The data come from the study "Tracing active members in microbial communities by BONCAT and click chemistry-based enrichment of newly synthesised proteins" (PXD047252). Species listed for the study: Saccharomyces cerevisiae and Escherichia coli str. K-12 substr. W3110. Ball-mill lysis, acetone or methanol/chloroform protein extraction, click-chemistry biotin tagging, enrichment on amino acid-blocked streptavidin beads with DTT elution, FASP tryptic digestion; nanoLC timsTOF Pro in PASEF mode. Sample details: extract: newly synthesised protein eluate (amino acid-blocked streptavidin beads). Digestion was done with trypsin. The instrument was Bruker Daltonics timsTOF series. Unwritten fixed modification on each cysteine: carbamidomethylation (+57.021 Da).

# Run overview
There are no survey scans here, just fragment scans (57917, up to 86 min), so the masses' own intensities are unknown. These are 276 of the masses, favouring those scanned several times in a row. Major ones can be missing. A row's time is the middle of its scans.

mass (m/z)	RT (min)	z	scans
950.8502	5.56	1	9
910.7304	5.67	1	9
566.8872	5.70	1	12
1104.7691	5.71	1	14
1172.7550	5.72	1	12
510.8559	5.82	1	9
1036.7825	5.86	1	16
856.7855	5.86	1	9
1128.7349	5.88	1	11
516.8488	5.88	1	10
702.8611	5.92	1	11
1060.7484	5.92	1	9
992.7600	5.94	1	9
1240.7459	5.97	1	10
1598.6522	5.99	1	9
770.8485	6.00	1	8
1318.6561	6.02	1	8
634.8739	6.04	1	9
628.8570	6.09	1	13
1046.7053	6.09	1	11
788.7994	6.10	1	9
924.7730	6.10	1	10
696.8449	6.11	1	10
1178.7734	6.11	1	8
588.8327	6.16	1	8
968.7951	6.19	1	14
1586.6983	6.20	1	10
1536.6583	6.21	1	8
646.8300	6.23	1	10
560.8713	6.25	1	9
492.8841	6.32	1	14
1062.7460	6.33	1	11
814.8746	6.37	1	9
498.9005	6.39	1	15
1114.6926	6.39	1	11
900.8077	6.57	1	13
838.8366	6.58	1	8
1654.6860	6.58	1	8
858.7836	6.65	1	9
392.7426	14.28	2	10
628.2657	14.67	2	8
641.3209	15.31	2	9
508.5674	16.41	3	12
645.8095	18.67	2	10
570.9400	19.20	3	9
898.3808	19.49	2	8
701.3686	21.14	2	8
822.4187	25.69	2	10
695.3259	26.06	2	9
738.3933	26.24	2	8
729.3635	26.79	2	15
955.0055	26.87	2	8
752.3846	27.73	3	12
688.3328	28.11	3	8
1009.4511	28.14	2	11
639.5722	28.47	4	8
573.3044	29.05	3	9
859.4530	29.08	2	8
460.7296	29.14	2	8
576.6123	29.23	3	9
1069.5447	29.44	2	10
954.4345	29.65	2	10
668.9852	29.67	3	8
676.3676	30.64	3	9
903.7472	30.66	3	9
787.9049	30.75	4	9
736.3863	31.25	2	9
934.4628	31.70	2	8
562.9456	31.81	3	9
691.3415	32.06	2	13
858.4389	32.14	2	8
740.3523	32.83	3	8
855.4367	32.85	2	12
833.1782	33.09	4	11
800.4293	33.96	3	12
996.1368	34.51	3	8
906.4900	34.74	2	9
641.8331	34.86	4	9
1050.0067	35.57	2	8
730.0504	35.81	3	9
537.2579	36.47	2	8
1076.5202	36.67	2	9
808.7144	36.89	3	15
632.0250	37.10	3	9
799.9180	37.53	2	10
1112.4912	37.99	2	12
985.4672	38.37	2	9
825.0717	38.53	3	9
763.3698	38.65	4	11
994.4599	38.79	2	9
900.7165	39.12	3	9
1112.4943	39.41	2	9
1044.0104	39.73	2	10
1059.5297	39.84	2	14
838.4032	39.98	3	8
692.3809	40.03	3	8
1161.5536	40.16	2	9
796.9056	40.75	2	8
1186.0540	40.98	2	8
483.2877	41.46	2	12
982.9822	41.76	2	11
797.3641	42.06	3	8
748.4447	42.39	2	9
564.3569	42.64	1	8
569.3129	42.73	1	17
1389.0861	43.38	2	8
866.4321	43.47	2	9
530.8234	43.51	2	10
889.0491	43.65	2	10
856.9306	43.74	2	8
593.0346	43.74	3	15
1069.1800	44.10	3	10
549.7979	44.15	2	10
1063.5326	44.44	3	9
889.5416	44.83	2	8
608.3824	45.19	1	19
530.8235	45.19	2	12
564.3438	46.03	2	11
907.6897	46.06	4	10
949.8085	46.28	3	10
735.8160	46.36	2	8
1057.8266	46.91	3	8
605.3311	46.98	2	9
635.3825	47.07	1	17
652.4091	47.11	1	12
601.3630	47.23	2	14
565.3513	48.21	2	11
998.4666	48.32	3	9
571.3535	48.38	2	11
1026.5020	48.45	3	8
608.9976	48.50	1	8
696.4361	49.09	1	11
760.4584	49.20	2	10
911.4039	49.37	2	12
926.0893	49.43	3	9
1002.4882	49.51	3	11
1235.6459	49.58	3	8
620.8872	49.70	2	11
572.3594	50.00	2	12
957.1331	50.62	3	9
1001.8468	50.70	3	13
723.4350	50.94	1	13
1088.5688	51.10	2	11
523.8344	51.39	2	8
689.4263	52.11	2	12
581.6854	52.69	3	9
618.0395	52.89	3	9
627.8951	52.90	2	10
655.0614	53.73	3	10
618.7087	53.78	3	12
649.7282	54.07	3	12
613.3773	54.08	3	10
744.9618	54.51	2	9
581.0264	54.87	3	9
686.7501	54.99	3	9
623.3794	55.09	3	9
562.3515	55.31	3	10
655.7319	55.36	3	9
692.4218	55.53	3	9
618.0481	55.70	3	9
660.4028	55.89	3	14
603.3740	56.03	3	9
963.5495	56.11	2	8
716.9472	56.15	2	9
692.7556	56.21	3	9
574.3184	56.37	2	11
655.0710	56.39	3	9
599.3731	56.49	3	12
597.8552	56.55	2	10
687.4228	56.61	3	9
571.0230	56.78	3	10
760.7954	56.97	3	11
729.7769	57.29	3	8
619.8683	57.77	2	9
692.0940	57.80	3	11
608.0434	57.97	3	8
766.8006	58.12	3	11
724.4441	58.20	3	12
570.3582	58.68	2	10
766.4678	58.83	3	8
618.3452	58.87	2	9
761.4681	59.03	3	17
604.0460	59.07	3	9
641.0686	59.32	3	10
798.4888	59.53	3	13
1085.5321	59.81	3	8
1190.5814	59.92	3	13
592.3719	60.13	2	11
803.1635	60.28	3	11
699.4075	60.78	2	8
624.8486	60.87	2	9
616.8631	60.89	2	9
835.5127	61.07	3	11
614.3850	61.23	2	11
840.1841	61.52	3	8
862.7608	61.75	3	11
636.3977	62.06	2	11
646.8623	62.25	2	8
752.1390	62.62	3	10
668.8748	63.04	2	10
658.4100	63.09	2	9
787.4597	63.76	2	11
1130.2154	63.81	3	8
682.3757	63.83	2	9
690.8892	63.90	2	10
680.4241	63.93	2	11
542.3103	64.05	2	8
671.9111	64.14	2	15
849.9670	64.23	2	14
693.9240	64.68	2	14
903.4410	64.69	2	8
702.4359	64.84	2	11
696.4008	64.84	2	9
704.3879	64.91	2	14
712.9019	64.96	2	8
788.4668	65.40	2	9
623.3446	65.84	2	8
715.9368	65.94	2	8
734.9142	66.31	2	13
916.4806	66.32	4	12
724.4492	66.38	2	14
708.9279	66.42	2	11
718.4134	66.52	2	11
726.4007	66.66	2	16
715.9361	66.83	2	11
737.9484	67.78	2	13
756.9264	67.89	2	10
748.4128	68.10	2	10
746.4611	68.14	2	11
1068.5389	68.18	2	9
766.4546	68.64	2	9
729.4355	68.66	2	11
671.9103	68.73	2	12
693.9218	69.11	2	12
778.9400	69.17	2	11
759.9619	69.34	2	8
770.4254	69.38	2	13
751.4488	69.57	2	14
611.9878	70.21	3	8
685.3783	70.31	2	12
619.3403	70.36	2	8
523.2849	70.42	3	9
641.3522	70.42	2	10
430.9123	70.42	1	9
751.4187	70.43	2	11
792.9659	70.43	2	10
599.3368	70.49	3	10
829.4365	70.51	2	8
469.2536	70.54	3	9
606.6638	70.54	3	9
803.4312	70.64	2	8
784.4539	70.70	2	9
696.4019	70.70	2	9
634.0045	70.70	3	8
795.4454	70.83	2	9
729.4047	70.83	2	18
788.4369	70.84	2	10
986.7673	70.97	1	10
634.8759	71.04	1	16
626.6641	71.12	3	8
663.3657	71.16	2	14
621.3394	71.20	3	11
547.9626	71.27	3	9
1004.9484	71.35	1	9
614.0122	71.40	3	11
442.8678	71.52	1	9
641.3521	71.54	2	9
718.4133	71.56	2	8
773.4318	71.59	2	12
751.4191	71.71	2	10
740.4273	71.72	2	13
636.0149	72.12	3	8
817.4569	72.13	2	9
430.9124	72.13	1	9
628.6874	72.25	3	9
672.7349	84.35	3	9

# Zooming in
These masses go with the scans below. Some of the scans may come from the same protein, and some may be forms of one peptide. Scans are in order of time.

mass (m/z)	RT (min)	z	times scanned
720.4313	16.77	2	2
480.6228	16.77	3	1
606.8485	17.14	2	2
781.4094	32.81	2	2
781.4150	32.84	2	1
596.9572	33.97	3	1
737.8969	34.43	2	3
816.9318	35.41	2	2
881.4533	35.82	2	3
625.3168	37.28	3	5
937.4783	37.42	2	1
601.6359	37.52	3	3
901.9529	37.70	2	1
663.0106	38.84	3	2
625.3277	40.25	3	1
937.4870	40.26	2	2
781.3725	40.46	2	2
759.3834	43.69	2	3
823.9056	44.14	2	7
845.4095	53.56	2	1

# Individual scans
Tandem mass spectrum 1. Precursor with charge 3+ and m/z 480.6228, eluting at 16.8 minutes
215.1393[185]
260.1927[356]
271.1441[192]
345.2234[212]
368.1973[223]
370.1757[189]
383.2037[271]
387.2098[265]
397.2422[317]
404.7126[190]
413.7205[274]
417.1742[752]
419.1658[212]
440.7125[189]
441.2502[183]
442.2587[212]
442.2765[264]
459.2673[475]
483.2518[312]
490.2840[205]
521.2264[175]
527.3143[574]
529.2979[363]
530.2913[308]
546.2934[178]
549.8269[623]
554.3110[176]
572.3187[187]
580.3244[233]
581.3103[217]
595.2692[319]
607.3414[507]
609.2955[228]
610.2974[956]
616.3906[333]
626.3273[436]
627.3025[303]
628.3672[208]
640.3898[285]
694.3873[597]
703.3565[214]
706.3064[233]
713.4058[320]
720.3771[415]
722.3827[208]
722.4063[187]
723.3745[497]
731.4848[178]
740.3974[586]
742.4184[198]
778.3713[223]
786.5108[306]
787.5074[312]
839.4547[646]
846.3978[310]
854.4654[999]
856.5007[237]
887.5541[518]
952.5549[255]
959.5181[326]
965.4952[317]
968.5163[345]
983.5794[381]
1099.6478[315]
Peak labels:
260.1927 → y2 +IK
786.5108 → y7
887.5541 → y8 +T
549.8269 → y10(2+) +PN
968.5163 → b9
983.5794 → y9-18
787.5074 → y7+i
Interpretation: VKNPNTGKEIVIK, probability 90%
Source protein: Isocitrate dehydrogenase [NADP] (icd, P08200)

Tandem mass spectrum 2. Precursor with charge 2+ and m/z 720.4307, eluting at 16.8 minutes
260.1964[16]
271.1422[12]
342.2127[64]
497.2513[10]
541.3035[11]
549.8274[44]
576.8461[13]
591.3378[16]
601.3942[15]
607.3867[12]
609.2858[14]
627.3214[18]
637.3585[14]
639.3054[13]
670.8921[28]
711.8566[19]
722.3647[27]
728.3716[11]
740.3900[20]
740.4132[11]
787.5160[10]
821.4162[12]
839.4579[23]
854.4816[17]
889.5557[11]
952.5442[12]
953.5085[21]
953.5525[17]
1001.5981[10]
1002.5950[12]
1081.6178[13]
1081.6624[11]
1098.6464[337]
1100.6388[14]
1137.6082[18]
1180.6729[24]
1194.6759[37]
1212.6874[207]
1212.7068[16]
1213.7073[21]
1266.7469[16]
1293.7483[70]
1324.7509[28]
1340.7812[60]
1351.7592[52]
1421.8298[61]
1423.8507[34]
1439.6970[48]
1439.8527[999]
Peak labels:
260.1964 → y2 +IK
601.3942 → y5 +EIV
1001.5981 → y9
1098.6464 → y10 +P
549.8274 → y10(2+)
1212.6874 → y11 +N
1340.7812 → y12 +K
670.8921 → y12(2+)
342.2127 → b3 +VKN
839.4579 → b8
541.3035 → b10(2+) +EI
1180.6729 → b11 +V
1293.7483 → b12 +I
1194.6759 → y11-18
1439.8527 → p
1002.5950 → y9+i
Interpretation: VKNPNTGKEIVIK, probability 99%
Source protein: Isocitrate dehydrogenase [NADP] (icd, P08200)

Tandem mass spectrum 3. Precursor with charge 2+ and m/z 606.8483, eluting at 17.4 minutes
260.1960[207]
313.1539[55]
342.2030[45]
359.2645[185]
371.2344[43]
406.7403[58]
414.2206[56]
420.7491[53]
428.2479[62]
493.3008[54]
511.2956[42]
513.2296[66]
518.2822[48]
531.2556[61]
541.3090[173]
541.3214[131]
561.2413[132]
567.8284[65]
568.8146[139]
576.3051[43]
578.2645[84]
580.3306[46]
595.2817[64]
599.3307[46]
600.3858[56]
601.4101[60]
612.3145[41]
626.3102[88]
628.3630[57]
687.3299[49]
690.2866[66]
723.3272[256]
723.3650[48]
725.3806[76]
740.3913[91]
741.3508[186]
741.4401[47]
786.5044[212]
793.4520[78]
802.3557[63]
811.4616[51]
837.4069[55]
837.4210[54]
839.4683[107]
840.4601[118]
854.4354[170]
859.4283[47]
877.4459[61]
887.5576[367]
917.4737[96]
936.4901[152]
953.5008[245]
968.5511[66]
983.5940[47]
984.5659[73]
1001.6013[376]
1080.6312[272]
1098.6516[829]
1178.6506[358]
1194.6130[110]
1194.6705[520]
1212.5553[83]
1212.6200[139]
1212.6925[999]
Against scan 1, the neutral mass is about 227.16 Da lighter. Shared peaks include scan 1's y2, y7 and y8. Shifted by that mass: scan 1's b9 to 741.3508 (b7 here).
Peak labels:
260.1960 → y2 +IK
359.2645 → y3 +V
786.5044 → y7
887.5576 → y8 +T
1001.6013 → y9 +N
1098.6516 → y10 +P
612.3145 → b6
741.3508 → b7 +E
854.4354 → b8 +I
953.5008 → b9 +V
983.5940 → y9-18
984.5659 → y9-17
1080.6312 → y10-18
541.3214 → y10-17(2+)
595.2817 → b6-17
837.4069 → b8-17
936.4901 → b9-17
1212.6925 → p
342.2030 → int. EIV
428.2479 → int. GKEI
Interpretation: NPNTGKEIVIK, probability 99%
Source protein: Isocitrate dehydrogenase [NADP] (icd, P08200)

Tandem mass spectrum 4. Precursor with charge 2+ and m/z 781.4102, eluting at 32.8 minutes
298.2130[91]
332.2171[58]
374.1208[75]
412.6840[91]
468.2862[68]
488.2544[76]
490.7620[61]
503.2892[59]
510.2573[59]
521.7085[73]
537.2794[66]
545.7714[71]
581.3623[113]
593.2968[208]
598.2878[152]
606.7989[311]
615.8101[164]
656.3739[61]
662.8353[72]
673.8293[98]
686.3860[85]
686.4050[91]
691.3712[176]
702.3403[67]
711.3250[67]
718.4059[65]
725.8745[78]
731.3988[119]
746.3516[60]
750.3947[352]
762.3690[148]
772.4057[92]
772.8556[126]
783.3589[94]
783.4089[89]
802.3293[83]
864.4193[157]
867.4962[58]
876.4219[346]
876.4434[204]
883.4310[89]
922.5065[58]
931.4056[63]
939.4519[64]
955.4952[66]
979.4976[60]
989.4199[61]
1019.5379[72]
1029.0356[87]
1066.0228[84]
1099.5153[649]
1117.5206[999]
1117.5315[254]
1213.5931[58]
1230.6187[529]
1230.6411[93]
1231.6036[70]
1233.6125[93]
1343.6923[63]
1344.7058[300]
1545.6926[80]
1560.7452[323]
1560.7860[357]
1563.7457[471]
Peak labels:
332.2171 → y3 +ILS
686.4050 → y7
762.3690 → b7
876.4219 → b8 +N
1117.5315 → b11 +PGS
1230.6187 → b12 +I
615.8101 → b12(2+)
1343.6923 → b13 +I
691.3712 → y14-17(2+)
1099.5153 → b11-18
1213.5931 → b12-17
606.7989 → b12-18(2+)
772.4057 → p-18(2+)
581.3623 → int. PGSIIL
Interpretation: YAGQDKVNPGSIILS, probability 65%
Source protein: Isocitrate dehydrogenase [NADP] (icd, P08200), if the peptide is right

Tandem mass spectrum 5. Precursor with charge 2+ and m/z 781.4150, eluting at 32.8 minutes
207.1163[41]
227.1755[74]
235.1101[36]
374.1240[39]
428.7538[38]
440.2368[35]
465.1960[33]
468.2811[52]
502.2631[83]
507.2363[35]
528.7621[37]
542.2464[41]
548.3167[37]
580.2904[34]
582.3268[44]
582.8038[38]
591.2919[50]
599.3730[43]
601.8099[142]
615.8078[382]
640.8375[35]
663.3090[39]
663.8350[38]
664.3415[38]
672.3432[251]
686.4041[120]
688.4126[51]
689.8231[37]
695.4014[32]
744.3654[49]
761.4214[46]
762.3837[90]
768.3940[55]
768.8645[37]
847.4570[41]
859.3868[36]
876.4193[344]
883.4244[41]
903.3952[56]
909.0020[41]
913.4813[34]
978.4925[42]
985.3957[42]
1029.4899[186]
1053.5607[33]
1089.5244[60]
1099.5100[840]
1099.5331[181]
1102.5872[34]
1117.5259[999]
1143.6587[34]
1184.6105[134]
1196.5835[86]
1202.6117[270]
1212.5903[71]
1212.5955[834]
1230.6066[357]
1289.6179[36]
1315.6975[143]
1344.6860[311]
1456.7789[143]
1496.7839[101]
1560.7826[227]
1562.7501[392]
Peak labels:
686.4041 → y7
235.1101 → b2 +YA
663.3090 → b6
762.3837 → b7 +V
876.4193 → b8 +N
1117.5259 → b11 +PGS
1230.6066 → b12 +I
615.8078 → b12(2+)
672.3432 → b13(2+) +I
1456.7789 → b14 +L
744.3654 → b7-18
859.3868 → b8-17
507.2363 → b10-17(2+)
1099.5100 → b11-18
1212.5955 → b12-18
663.8350 → b13-17(2+)
1089.5244 → a11
1202.6117 → a12
227.1755 → int. II
468.2811 → int. PGSII
664.3415 → b13-17(2+)+i
Interpretation: YAGQDKVNPGSIILS, probability 99%
Source protein: Isocitrate dehydrogenase [NADP] (icd, P08200)

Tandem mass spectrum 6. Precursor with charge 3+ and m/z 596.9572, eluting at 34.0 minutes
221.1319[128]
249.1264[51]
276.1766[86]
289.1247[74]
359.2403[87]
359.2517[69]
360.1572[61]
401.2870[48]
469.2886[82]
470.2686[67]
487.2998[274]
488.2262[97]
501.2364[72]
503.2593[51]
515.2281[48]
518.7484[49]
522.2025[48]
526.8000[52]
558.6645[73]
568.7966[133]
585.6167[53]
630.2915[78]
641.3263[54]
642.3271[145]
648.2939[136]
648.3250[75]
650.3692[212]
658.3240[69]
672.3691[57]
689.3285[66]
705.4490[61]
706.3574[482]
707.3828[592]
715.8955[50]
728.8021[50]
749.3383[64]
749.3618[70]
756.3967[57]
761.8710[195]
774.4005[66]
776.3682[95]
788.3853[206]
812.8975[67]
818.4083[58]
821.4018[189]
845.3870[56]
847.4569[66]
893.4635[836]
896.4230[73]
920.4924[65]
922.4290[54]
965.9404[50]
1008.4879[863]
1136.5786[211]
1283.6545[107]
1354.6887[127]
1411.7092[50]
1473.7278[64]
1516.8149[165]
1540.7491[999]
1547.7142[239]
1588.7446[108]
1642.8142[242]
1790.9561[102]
Peak labels:
359.2403 → y3 +LAR
487.2998 → y4 +Q
650.3692 → y5 +Y
707.3828 → y6 +G
893.4635 → y7 +W
1008.4879 → y8 +D
1136.5786 → y9 +K
568.7966 → y9(2+)
1283.6545 → y10 +F
642.3271 → y10(2+)
1354.6887 → y11 +A
1411.7092 → y12 +G
706.3574 → y12(2+)
1540.7491 → y13 +E
821.4018 → y14(2+) +T
249.1264 → b2 +FT
896.4230 → b8
469.2886 → y4-18
470.2686 → y4-17
761.8710 → y13-18(2+)
812.8975 → y14-17(2+)
360.1572 → b3-18
221.1319 → a2
Interpretation: FTEGAFKDWGYQLAR, probability 99%
Source protein: Isocitrate dehydrogenase [NADP] (icd, P08200)

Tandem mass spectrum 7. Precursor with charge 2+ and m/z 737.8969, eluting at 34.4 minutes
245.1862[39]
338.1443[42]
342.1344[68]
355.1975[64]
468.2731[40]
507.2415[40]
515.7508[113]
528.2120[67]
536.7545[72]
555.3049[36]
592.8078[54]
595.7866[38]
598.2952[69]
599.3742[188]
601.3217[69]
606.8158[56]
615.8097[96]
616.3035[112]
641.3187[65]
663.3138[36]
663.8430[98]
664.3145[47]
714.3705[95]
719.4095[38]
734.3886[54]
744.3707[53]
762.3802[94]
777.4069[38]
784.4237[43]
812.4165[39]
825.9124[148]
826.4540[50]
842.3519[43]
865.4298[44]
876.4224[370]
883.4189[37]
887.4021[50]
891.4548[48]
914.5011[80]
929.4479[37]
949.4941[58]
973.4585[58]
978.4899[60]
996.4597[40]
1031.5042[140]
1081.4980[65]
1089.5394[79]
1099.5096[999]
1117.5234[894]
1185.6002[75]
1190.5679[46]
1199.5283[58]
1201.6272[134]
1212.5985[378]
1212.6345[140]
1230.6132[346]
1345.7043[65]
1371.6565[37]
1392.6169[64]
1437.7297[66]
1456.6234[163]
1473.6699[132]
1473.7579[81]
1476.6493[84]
Compared with scan 5, the neutral mass is about 87.04 Da lighter. Recurring here: that scan's b6, b7, b8, b11, b12 and b12(2+). Shifted by that mass: that scan's y7 to 599.3742 (y6 here).
Peak labels:
245.1862 → y2 +IL
599.3742 → y6
663.3138 → b6
762.3802 → b7 +V
876.4224 → b8 +N
515.7508 → b10(2+) +PG
1117.5234 → b11 +S
1230.6132 → b12 +I
615.8097 → b12(2+)
744.3707 → b7-18
507.2415 → b10-17(2+)
1099.5096 → b11-18
1212.5985 → b12-18
663.8430 → b13-17(2+)
734.3886 → a7
1089.5394 → a11
355.1975 → int. PGSI
Interpretation: YAGQDKVNPGSIIL, probability 99%
Source protein: Isocitrate dehydrogenase [NADP] (icd, P08200)

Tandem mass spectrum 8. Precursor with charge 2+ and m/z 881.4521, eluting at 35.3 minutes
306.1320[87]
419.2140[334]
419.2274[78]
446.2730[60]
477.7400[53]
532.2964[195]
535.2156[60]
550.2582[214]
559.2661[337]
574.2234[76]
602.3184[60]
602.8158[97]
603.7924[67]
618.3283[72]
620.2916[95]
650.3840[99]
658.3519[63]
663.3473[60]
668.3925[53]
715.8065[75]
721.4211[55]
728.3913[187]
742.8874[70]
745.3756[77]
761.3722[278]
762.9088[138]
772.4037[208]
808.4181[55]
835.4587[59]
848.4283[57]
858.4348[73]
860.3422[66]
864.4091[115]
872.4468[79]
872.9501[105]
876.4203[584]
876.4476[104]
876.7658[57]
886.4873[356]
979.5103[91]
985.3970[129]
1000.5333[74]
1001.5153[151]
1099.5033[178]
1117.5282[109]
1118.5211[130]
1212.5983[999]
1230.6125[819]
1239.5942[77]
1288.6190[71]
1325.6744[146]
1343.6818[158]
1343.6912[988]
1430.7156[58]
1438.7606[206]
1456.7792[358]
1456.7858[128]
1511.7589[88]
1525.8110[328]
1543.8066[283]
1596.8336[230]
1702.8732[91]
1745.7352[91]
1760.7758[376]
Against scan 5, the neutral mass is about 200.07 Da heavier. Shared peaks include that scan's b8, b11, b12 and b14. Moved by the same mass: scan 5's y7 to 886.4873 (y9 here).
Peak labels:
306.1320 → y3 +SAE
419.2140 → y4 +L
532.2964 → y5 +I
886.4873 → y9
1000.5333 → y10 +N
535.2156 → b5
876.4203 → b8 +KVN
1117.5282 → b11 +PGS
559.2661 → b11(2+)
1230.6125 → b12 +I
1343.6912 → b13 +I
1456.7792 → b14 +L
1543.8066 → b15 +S
772.4037 → b15(2+)
1099.5033 → b11-18
550.2582 → b11-18(2+)
1212.5983 → b12-18
1325.6744 → b13-18
663.3473 → b13-18(2+)
1438.7606 → b14-18
1525.8110 → b15-18
1596.8336 → b16-18
848.4283 → a8
872.4468 → p-18(2+)
872.9501 → p-17(2+)
Interpretation: YAGQDKVNPGSIILSAE, probability 99%
Source protein: Isocitrate dehydrogenase [NADP] (icd, P08200)

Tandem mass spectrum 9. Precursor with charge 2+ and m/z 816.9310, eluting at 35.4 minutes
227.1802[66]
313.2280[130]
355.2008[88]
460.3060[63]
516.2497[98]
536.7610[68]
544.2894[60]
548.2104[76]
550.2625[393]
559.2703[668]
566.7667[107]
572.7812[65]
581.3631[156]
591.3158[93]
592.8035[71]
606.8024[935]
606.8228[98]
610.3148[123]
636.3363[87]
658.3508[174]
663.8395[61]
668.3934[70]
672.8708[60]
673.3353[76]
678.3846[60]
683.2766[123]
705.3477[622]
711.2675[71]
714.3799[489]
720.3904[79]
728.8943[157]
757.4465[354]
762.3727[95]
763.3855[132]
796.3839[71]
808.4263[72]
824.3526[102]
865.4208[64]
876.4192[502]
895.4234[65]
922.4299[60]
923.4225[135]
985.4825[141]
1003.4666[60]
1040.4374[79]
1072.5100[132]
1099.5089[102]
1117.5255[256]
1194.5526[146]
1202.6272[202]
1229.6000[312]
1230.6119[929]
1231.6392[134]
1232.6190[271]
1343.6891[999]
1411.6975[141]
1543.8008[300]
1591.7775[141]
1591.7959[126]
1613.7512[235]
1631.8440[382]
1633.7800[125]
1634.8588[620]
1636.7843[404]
Relative to scan 5, this peptide measures about 71.03 Da heavier. The peaks in common include scan 5's b7, b8, b11 and b12. Moved by the same mass: that scan's y7 to 757.4465 (y8 here).
Peak labels:
757.4465 → y8
762.3727 → b7
876.4192 → b8 +N
1117.5255 → b11 +PGS
559.2703 → b11(2+)
1230.6119 → b12 +I
1343.6891 → b13 +I
728.8943 → b14(2+) +L
1543.8008 → b15 +S
1099.5089 → b11-18
550.2625 → b11-18(2+)
606.8024 → b12-18(2+)
663.8395 → b13-17(2+)
720.3904 → b14-17(2+)
808.4263 → p-17(2+)
581.3631 → int. PGSIIL
Interpretation: YAGQDKVNPGSIILSA, probability 90%
Source protein: Isocitrate dehydrogenase [NADP] (icd, P08200)

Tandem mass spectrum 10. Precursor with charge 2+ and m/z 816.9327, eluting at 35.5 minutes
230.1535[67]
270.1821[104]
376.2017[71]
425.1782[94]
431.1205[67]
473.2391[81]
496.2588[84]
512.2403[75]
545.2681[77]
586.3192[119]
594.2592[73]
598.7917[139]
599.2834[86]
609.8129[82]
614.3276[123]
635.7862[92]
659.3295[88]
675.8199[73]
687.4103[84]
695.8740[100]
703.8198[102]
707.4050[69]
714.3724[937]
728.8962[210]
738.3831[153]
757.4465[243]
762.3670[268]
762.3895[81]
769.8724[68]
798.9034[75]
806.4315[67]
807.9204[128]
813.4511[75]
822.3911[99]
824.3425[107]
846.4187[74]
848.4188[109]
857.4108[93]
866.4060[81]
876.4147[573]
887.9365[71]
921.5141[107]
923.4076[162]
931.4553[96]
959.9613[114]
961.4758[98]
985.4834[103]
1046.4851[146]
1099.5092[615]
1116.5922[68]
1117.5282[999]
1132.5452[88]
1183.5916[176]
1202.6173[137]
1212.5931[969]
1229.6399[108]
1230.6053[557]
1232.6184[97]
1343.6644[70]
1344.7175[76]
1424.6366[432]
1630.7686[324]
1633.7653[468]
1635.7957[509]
Same precursor as scan 9 and at about the same time. The peaks in common include scan 9's b7, b8, b11, b12, b14(2+) and y8.
Peak labels:
757.4465 → y8
762.3670 → b7
876.4147 → b8 +N
1117.5282 → b11 +PGS
1230.6053 → b12 +I
728.8962 → b14(2+) +IL
1099.5092 → b11-18
1212.5931 → b12-18
848.4188 → a8
1202.6173 → a12
807.9204 → p-18(2+)
Interpretation: YAGQDKVNPGSIILSA, probability 70%
Source protein: Isocitrate dehydrogenase [NADP] (icd, P08200), if the peptide is right

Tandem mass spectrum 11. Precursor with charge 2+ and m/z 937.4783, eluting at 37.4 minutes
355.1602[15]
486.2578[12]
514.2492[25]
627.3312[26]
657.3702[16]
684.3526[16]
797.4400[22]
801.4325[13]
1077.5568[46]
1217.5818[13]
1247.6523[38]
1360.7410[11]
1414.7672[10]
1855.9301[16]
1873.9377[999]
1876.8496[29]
Peak labels:
657.3702 → y6
1217.5818 → b11
1873.9377 → p
Interpretation: AREEFGGELIDGGPWLK, probability 60%
Source protein: Isocitrate dehydrogenase [NADP] (icd, P08200), if the peptide is right

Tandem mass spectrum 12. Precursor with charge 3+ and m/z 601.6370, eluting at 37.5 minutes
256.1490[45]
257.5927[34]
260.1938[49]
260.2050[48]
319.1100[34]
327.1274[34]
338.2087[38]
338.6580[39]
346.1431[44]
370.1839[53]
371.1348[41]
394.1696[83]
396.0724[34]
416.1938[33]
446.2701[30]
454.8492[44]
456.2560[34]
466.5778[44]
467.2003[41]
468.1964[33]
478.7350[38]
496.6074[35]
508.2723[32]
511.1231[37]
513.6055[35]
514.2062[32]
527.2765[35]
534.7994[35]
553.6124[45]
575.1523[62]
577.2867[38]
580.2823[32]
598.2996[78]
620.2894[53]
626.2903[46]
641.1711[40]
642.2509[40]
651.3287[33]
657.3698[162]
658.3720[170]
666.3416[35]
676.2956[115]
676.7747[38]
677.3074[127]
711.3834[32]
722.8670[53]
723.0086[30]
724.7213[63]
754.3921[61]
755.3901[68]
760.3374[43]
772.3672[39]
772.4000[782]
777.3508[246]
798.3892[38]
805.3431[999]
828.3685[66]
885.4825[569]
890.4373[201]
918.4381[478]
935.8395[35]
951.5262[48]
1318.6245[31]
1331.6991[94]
Peak labels:
260.1938 → y2 +LK
446.2701 → y3 +W
657.3698 → y6 +GGP
772.4000 → y7 +D
885.4825 → y8 +I
676.2956 → b6
338.6580 → b6(2+)
805.3431 → b7 +E
918.4381 → b8 +L
772.3672 → b14(2+)
754.3921 → y7-18
394.1696 → b7-18(2+)
777.3508 → a7
890.4373 → a8
327.1274 → int. DGGP
Interpretation: REEFGGELIDGGPWLK, probability 90%
Source protein: Isocitrate dehydrogenase [NADP] (icd, P08200)

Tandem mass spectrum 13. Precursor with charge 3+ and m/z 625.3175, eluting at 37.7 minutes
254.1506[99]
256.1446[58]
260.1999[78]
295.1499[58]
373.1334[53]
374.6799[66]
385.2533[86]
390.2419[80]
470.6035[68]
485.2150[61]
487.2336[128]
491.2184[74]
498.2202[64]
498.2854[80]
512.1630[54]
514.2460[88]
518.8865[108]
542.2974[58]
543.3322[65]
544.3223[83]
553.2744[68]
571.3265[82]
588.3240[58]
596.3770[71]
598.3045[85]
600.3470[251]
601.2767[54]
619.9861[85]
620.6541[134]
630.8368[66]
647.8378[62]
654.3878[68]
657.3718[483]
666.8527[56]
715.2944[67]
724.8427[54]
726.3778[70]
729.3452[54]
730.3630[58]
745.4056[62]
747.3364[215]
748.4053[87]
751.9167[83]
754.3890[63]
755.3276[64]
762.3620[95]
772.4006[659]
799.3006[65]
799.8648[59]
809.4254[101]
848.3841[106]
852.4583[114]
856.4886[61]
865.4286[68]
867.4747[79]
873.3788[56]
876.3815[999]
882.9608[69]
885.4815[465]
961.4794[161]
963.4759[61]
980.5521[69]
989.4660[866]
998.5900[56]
Against scan 12, this peptide measures about 71.04 Da heavier. Shared peaks include that scan's y2, y6, y7 and y8. Moved by the same mass: scan 12's b6 to 747.3364 (b7 here), b7 to 876.3815 (b8 here), b8 to 989.4660 (b9 here).
Peak labels:
260.1999 → y2 +LK
543.3322 → y4 +PW
600.3470 → y5 +G
657.3718 → y6 +G
772.4006 → y7 +D
885.4815 → y8 +I
747.3364 → b7
876.3815 → b8 +E
989.4660 → b9 +L
754.3890 → y7-18
867.4747 → y8-18
980.5521 → y9-18
729.3452 → b7-18
848.3841 → a8
Interpretation: AREEFGGELIDGGPWLK, probability 99%
Source protein: Isocitrate dehydrogenase [NADP] (icd, P08200)

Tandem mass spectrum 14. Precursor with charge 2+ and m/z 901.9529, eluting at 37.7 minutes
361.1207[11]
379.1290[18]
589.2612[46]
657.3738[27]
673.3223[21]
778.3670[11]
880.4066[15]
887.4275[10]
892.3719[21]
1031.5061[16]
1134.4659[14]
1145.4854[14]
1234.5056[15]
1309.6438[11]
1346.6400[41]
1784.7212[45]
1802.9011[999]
Peak labels:
657.3738 → y6
1031.5061 → b9
1802.9011 → p
Interpretation: REEFGGELIDGGPWLK, probability 60%
Source protein: Isocitrate dehydrogenase [NADP] (icd, P08200), if the peptide is right

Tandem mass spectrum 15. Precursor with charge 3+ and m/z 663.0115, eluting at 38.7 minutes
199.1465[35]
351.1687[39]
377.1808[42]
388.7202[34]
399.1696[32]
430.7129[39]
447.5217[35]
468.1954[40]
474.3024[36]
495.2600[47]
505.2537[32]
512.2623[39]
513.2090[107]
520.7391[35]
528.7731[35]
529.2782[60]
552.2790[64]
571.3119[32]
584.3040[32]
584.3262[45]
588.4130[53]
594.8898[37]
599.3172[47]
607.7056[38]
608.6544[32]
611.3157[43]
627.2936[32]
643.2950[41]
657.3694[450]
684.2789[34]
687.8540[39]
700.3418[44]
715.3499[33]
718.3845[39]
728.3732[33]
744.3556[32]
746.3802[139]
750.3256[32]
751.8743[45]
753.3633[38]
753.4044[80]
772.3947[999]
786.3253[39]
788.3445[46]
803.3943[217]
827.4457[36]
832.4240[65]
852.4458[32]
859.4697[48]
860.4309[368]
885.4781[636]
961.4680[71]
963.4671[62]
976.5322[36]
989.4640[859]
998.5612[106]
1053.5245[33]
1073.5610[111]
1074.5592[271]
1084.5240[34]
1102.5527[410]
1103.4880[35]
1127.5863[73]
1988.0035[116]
Relative to scan 13, the neutral mass is about 113.08 Da heavier. The peaks in common include that scan's y6, y7 and y8. Moved by the same mass: that scan's b8 to 989.4640 (b9 here), b9 to 1102.5527 (b10 here).
Peak labels:
657.3694 → y6
772.3947 → y7 +D
885.4781 → y8 +I
998.5612 → y9 +L
599.3172 → b5
746.3802 → b6 +F
803.3943 → b7 +G
430.7129 → b8(2+) +G
989.4640 → b9 +E
1102.5527 → b10 +L
584.3040 → y11-17(2+)
728.3732 → b6-18
718.3845 → a6
961.4680 → a9
1074.5592 → a10
Interpretation: LAREEFGGELIDGGPWLK, probability 90%
Source protein: Isocitrate dehydrogenase [NADP] (icd, P08200)

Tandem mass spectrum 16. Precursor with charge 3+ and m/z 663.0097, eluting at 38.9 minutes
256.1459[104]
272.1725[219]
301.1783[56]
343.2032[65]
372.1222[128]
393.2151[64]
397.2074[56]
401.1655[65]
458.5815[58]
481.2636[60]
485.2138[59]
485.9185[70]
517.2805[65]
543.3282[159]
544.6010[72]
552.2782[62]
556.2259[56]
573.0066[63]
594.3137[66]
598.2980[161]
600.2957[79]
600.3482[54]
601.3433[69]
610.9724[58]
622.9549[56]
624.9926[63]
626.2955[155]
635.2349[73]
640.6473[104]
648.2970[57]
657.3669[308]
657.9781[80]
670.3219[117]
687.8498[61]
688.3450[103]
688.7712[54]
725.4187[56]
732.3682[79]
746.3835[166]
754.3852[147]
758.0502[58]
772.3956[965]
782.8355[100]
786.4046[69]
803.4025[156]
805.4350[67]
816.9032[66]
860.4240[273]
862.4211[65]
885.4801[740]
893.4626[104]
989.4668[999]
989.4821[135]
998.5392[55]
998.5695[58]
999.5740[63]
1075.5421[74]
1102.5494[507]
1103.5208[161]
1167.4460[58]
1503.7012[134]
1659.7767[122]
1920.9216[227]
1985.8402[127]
Same precursor as scan 15 and at about the same time. The peaks in common include scan 15's b6, b7, b9, b10, y6, y7, y8 and y9.
Peak labels:
543.3282 → y4
600.3482 → y5 +G
657.3669 → y6 +G
772.3956 → y7 +D
885.4801 → y8 +I
998.5695 → y9 +L
746.3835 → b6
803.4025 → b7 +G
860.4240 → b8 +G
989.4668 → b9 +E
1102.5494 → b10 +L
754.3852 → y7-18
999.5740 → y9+i
Interpretation: LAREEFGGELIDGGPWLK, probability 99%
Source protein: Isocitrate dehydrogenase [NADP] (icd, P08200)

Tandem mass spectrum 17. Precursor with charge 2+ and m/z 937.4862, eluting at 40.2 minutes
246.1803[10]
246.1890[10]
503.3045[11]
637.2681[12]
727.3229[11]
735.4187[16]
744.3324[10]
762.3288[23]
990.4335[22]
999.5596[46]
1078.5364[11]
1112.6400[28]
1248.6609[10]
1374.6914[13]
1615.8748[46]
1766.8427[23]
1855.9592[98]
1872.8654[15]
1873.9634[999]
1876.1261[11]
Peak labels:
246.1803 → y2 +VK
999.5596 → y9
1112.6400 → y10 +I
1615.8748 → y15
762.3288 → b7
990.4335 → b9 +ID
1873.9634 → p
Interpretation: EEFGGELIDGGPWLKVK, probability 90%
Source protein: Isocitrate dehydrogenase [NADP] (icd, P08200)

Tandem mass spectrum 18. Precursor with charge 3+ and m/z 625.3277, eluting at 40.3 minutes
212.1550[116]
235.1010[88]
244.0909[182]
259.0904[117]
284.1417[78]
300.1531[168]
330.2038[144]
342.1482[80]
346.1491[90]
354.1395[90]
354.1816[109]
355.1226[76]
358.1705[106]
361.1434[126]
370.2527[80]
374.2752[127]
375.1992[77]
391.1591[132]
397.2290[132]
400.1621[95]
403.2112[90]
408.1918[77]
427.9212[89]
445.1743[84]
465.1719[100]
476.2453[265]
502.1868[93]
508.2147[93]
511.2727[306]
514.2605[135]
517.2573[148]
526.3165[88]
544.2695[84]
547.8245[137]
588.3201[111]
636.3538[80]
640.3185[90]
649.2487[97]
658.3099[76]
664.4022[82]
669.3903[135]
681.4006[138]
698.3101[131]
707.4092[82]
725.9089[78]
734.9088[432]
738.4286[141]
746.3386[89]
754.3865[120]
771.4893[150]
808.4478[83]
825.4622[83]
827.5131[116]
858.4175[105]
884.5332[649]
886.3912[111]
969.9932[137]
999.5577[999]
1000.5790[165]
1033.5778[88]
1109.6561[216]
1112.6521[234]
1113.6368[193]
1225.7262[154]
Peak labels:
374.2752 → y3 +KVK
827.5131 → y7
884.5332 → y8 +G
999.5577 → y9 +D
1112.6521 → y10 +I
1225.7262 → y11 +L
734.9088 → y14(2+) +GGE
808.4478 → y15(2+) +F
259.0904 → b2 +EE
649.2487 → b6
547.8245 → y10-18(2+)
725.9089 → y14-18(2+)
445.1743 → b4-18
502.1868 → b5-18
244.0909 → int. GGE
300.1531 → int. GEL
391.1591 → int. EFGG
Interpretation: EEFGGELIDGGPWLKVK, probability 99%
Source protein: Isocitrate dehydrogenase [NADP] (icd, P08200)

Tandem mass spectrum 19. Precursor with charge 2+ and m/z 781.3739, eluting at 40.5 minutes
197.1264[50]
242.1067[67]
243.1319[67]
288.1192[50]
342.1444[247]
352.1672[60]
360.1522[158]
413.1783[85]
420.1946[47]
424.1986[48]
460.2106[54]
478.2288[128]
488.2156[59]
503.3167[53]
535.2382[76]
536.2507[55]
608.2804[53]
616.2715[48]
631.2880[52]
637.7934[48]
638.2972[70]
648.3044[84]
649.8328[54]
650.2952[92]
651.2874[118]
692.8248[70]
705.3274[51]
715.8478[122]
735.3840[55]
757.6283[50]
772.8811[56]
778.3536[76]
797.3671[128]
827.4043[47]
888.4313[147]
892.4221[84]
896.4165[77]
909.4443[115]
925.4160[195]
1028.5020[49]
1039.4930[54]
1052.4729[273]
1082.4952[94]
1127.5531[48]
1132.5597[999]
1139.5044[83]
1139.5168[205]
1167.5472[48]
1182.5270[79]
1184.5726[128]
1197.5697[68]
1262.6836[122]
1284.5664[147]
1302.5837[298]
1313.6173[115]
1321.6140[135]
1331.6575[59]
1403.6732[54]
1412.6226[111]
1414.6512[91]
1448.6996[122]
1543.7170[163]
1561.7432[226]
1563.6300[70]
Compared with scan 6, this peptide measures about 227.12 Da lighter. The peaks in common include that scan's b8. Moved by the same mass: scan 6's y9 to 909.4443 (y7 here), y11 to 1127.5531 (y9 here), y12 to 1184.5726 (y10 here), y13 to 1313.6173 (y11 here).
Peak labels:
909.4443 → y7
1127.5531 → y9 +AF
1184.5726 → y10 +G
1313.6173 → y11 +E
896.4165 → b8
1082.4952 → b9 +W
1139.5168 → b10 +G
1302.5837 → b11 +Y
243.1319 → y2-17
892.4221 → y7-17
1039.4930 → y8-17
1167.5472 → y10-17
648.3044 → y11-18(2+)
360.1522 → b3-18
488.2156 → b5-18
1284.5664 → b11-18
1412.6226 → b12-18
1561.7432 → p
288.1192 → int. TEG
Interpretation: FTEGAFKDWGYQL, probability 90%
Source protein: Isocitrate dehydrogenase [NADP] (icd, P08200)

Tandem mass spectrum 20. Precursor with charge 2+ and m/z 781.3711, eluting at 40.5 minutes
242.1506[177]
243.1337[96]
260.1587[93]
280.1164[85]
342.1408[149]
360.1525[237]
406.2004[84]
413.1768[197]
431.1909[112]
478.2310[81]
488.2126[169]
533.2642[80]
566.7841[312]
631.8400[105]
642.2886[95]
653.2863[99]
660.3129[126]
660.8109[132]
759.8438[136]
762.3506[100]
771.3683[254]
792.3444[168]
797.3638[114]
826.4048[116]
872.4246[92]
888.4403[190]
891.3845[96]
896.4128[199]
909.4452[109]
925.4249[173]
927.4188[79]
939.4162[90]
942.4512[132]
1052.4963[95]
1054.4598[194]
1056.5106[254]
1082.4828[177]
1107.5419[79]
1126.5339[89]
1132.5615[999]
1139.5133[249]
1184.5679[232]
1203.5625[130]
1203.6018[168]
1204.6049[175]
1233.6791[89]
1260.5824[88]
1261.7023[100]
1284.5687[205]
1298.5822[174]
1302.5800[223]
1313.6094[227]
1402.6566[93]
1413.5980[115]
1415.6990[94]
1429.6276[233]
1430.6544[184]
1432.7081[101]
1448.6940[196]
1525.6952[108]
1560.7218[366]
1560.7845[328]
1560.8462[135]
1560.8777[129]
The same precursor as scan 19 and at about the same time. The peaks in common include scan 19's b8, b9, b10, b11, y7, y10 and y11.
Peak labels:
260.1587 → y2 +QL
909.4452 → y7
1056.5106 → y8 +F
1184.5679 → y10 +GA
1313.6094 → y11 +E
653.2863 → b6
896.4128 → b8 +KD
1082.4828 → b9 +W
1139.5133 → b10 +G
1302.5800 → b11 +Y
1430.6544 → b12 +Q
242.1506 → y2-18
243.1337 → y2-17
406.2004 → y3-17
360.1525 → b3-18
488.2126 → b5-18
1284.5687 → b11-18
1413.5980 → b12-17
Interpretation: FTEGAFKDWGYQL, probability 99%
Source protein: Isocitrate dehydrogenase [NADP] (icd, P08200)

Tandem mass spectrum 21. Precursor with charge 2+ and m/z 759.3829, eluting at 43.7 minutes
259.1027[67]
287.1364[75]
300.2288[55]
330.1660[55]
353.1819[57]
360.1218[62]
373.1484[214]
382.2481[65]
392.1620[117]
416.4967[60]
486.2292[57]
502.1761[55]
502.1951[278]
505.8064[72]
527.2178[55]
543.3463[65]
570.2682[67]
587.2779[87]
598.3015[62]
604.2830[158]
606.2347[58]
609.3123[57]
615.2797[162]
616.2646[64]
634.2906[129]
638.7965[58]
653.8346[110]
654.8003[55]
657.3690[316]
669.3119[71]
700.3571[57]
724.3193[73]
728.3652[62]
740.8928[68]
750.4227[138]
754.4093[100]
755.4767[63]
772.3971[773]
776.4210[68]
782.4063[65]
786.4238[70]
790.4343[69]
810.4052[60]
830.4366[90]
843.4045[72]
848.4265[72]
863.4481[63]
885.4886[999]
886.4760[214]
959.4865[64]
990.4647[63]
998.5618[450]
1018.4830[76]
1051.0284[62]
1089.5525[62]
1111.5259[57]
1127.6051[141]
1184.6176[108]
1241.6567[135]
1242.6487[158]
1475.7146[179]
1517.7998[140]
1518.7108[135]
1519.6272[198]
Against scan 12, the neutral mass is about 285.14 Da lighter. Shared peaks include scan 12's y6, y7 and y8.
Peak labels:
657.3690 → y6
772.3971 → y7 +D
885.4886 → y8 +I
998.5618 → y9 +L
1127.6051 → y10 +E
1184.6176 → y11 +G
1241.6567 → y12 +G
259.1027 → b2-18
373.1484 → b4-18
502.1951 → b5-18
615.2797 → b6-18
728.3652 → b7-18
Interpretation: EFGGELIDGGPWLK, probability 99%
Source protein: Isocitrate dehydrogenase [NADP] (icd, P08200)

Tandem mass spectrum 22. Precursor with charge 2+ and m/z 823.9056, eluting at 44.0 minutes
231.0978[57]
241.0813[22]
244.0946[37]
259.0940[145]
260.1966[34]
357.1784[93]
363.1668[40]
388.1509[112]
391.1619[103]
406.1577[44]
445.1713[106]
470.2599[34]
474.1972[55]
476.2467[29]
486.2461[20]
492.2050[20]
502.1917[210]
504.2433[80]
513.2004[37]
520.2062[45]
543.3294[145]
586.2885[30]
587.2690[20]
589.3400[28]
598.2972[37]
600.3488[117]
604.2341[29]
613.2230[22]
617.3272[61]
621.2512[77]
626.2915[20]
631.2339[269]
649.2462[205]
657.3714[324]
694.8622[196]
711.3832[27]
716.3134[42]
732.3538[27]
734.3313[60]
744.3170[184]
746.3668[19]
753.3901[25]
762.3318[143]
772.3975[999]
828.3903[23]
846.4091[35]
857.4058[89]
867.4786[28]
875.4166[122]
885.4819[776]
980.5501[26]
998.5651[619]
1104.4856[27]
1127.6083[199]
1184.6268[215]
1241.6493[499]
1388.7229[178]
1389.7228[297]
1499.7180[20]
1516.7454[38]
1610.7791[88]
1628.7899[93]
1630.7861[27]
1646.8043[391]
Against scan 21, the neutral mass is about 129.05 Da heavier. Shared peaks include that scan's y6, y7, y8, y9, y10, y11 and y12.
Peak labels:
260.1966 → y2 +LK
543.3294 → y4 +PW
600.3488 → y5 +G
657.3714 → y6 +G
772.3975 → y7 +D
885.4819 → y8 +I
998.5651 → y9 +L
1127.6083 → y10 +E
1184.6268 → y11 +G
1241.6493 → y12 +G
1388.7229 → y13 +F
694.8622 → y13(2+)
259.0940 → b2 +EE
406.1577 → b3 +F
520.2062 → b5 +GG
649.2462 → b6 +E
762.3318 → b7 +L
875.4166 → b8 +I
1104.4856 → b11 +DGG
867.4786 → y8-18
980.5501 → y9-18
241.0813 → b2-18
388.1509 → b3-18
445.1713 → b4-18
502.1917 → b5-18
631.2339 → b6-18
744.3170 → b7-18
857.4058 → b8-18
231.0978 → a2
492.2050 → a5
621.2512 → a6
734.3313 → a7
1646.8043 → p
244.0946 → int. GGE
357.1784 → int. GGEL
391.1619 → int. EFGG
1389.7228 → y13+i
Interpretation: EEFGGELIDGGPWLK, probability 99%
Source protein: Isocitrate dehydrogenase [NADP] (icd, P08200)

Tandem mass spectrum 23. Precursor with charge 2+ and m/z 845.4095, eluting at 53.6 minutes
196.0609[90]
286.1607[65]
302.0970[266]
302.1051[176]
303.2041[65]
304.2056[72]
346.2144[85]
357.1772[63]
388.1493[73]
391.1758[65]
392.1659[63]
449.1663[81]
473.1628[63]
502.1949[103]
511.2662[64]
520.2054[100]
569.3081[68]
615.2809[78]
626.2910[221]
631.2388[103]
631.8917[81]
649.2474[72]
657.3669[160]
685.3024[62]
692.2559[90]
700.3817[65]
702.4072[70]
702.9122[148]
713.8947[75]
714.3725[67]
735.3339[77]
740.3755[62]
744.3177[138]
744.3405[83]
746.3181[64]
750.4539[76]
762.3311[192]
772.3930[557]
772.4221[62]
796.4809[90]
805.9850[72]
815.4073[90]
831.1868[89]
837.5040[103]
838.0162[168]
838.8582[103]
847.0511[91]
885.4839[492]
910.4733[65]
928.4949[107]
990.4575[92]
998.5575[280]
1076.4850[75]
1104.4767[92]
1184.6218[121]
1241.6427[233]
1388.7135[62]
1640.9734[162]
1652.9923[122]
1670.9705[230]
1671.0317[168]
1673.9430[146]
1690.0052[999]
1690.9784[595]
Relative to scan 22, the neutral mass is about 43.01 Da heavier. Recurring here: scan 22's y6, y7, y8, y9, y11, y12 and y13. Moved by the same mass: scan 22's b2 to 302.0970, b3 to 449.1663, b6 to 692.2559.
Peak labels:
657.3669 → y6
772.3930 → y7 +D
885.4839 → y8 +I
998.5575 → y9 +L
1184.6218 → y11 +GE
1241.6427 → y12 +G
1388.7135 → y13 +F
302.0970 → b2 +[+43.0058]-EE
449.1663 → b3 +F
692.2559 → b6 +GGE
357.1772 → int. GGEL
Interpretation: [+43.0058]-EEFGGELIDGGPWLK, probability 90%
Source protein: Isocitrate dehydrogenase [NADP] (icd, P08200)

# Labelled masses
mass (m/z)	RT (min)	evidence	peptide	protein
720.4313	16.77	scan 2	VKNPNTGKEIVIK	icd
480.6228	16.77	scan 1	VKNPNTGKEIVIK	icd
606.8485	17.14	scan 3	NPNTGKEIVIK	icd
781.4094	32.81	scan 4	YAGQDKVNPGSIILS (uncertain)	icd, if the peptide is right
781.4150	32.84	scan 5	YAGQDKVNPGSIILS	icd
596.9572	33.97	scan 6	FTEGAFKDWGYQLAR	icd
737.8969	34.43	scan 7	YAGQDKVNPGSIIL	icd
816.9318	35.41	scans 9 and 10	YAGQDKVNPGSIILSA	icd
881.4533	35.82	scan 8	YAGQDKVNPGSIILSAE	icd
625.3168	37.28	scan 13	AREEFGGELIDGGPWLK	icd
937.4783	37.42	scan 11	AREEFGGELIDGGPWLK (uncertain)	icd, if the peptide is right
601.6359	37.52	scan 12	REEFGGELIDGGPWLK	icd
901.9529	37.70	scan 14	REEFGGELIDGGPWLK (uncertain)	icd, if the peptide is right
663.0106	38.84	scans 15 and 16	LAREEFGGELIDGGPWLK	icd
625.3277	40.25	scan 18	EEFGGELIDGGPWLKVK	icd
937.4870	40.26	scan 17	EEFGGELIDGGPWLKVK	icd
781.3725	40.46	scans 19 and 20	FTEGAFKDWGYQL	icd
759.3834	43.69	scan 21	EFGGELIDGGPWLK	icd
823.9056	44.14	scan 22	EEFGGELIDGGPWLK	icd
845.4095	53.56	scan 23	[+43.0058]-EEFGGELIDGGPWLK	icd

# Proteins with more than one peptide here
- Scans 1, 2, 3, 5, 6, 7, 8, 9, 12, 13, 15, 16, 17, 18, 19, 20, 21, 22 and 23: 14 peptides of Isocitrate dehydrogenase [NADP] (icd, P08200). These scans cover residues 236-278 and 345-361 of its 416 residues. Scans 4, 10, 11 and 14 may belong here too.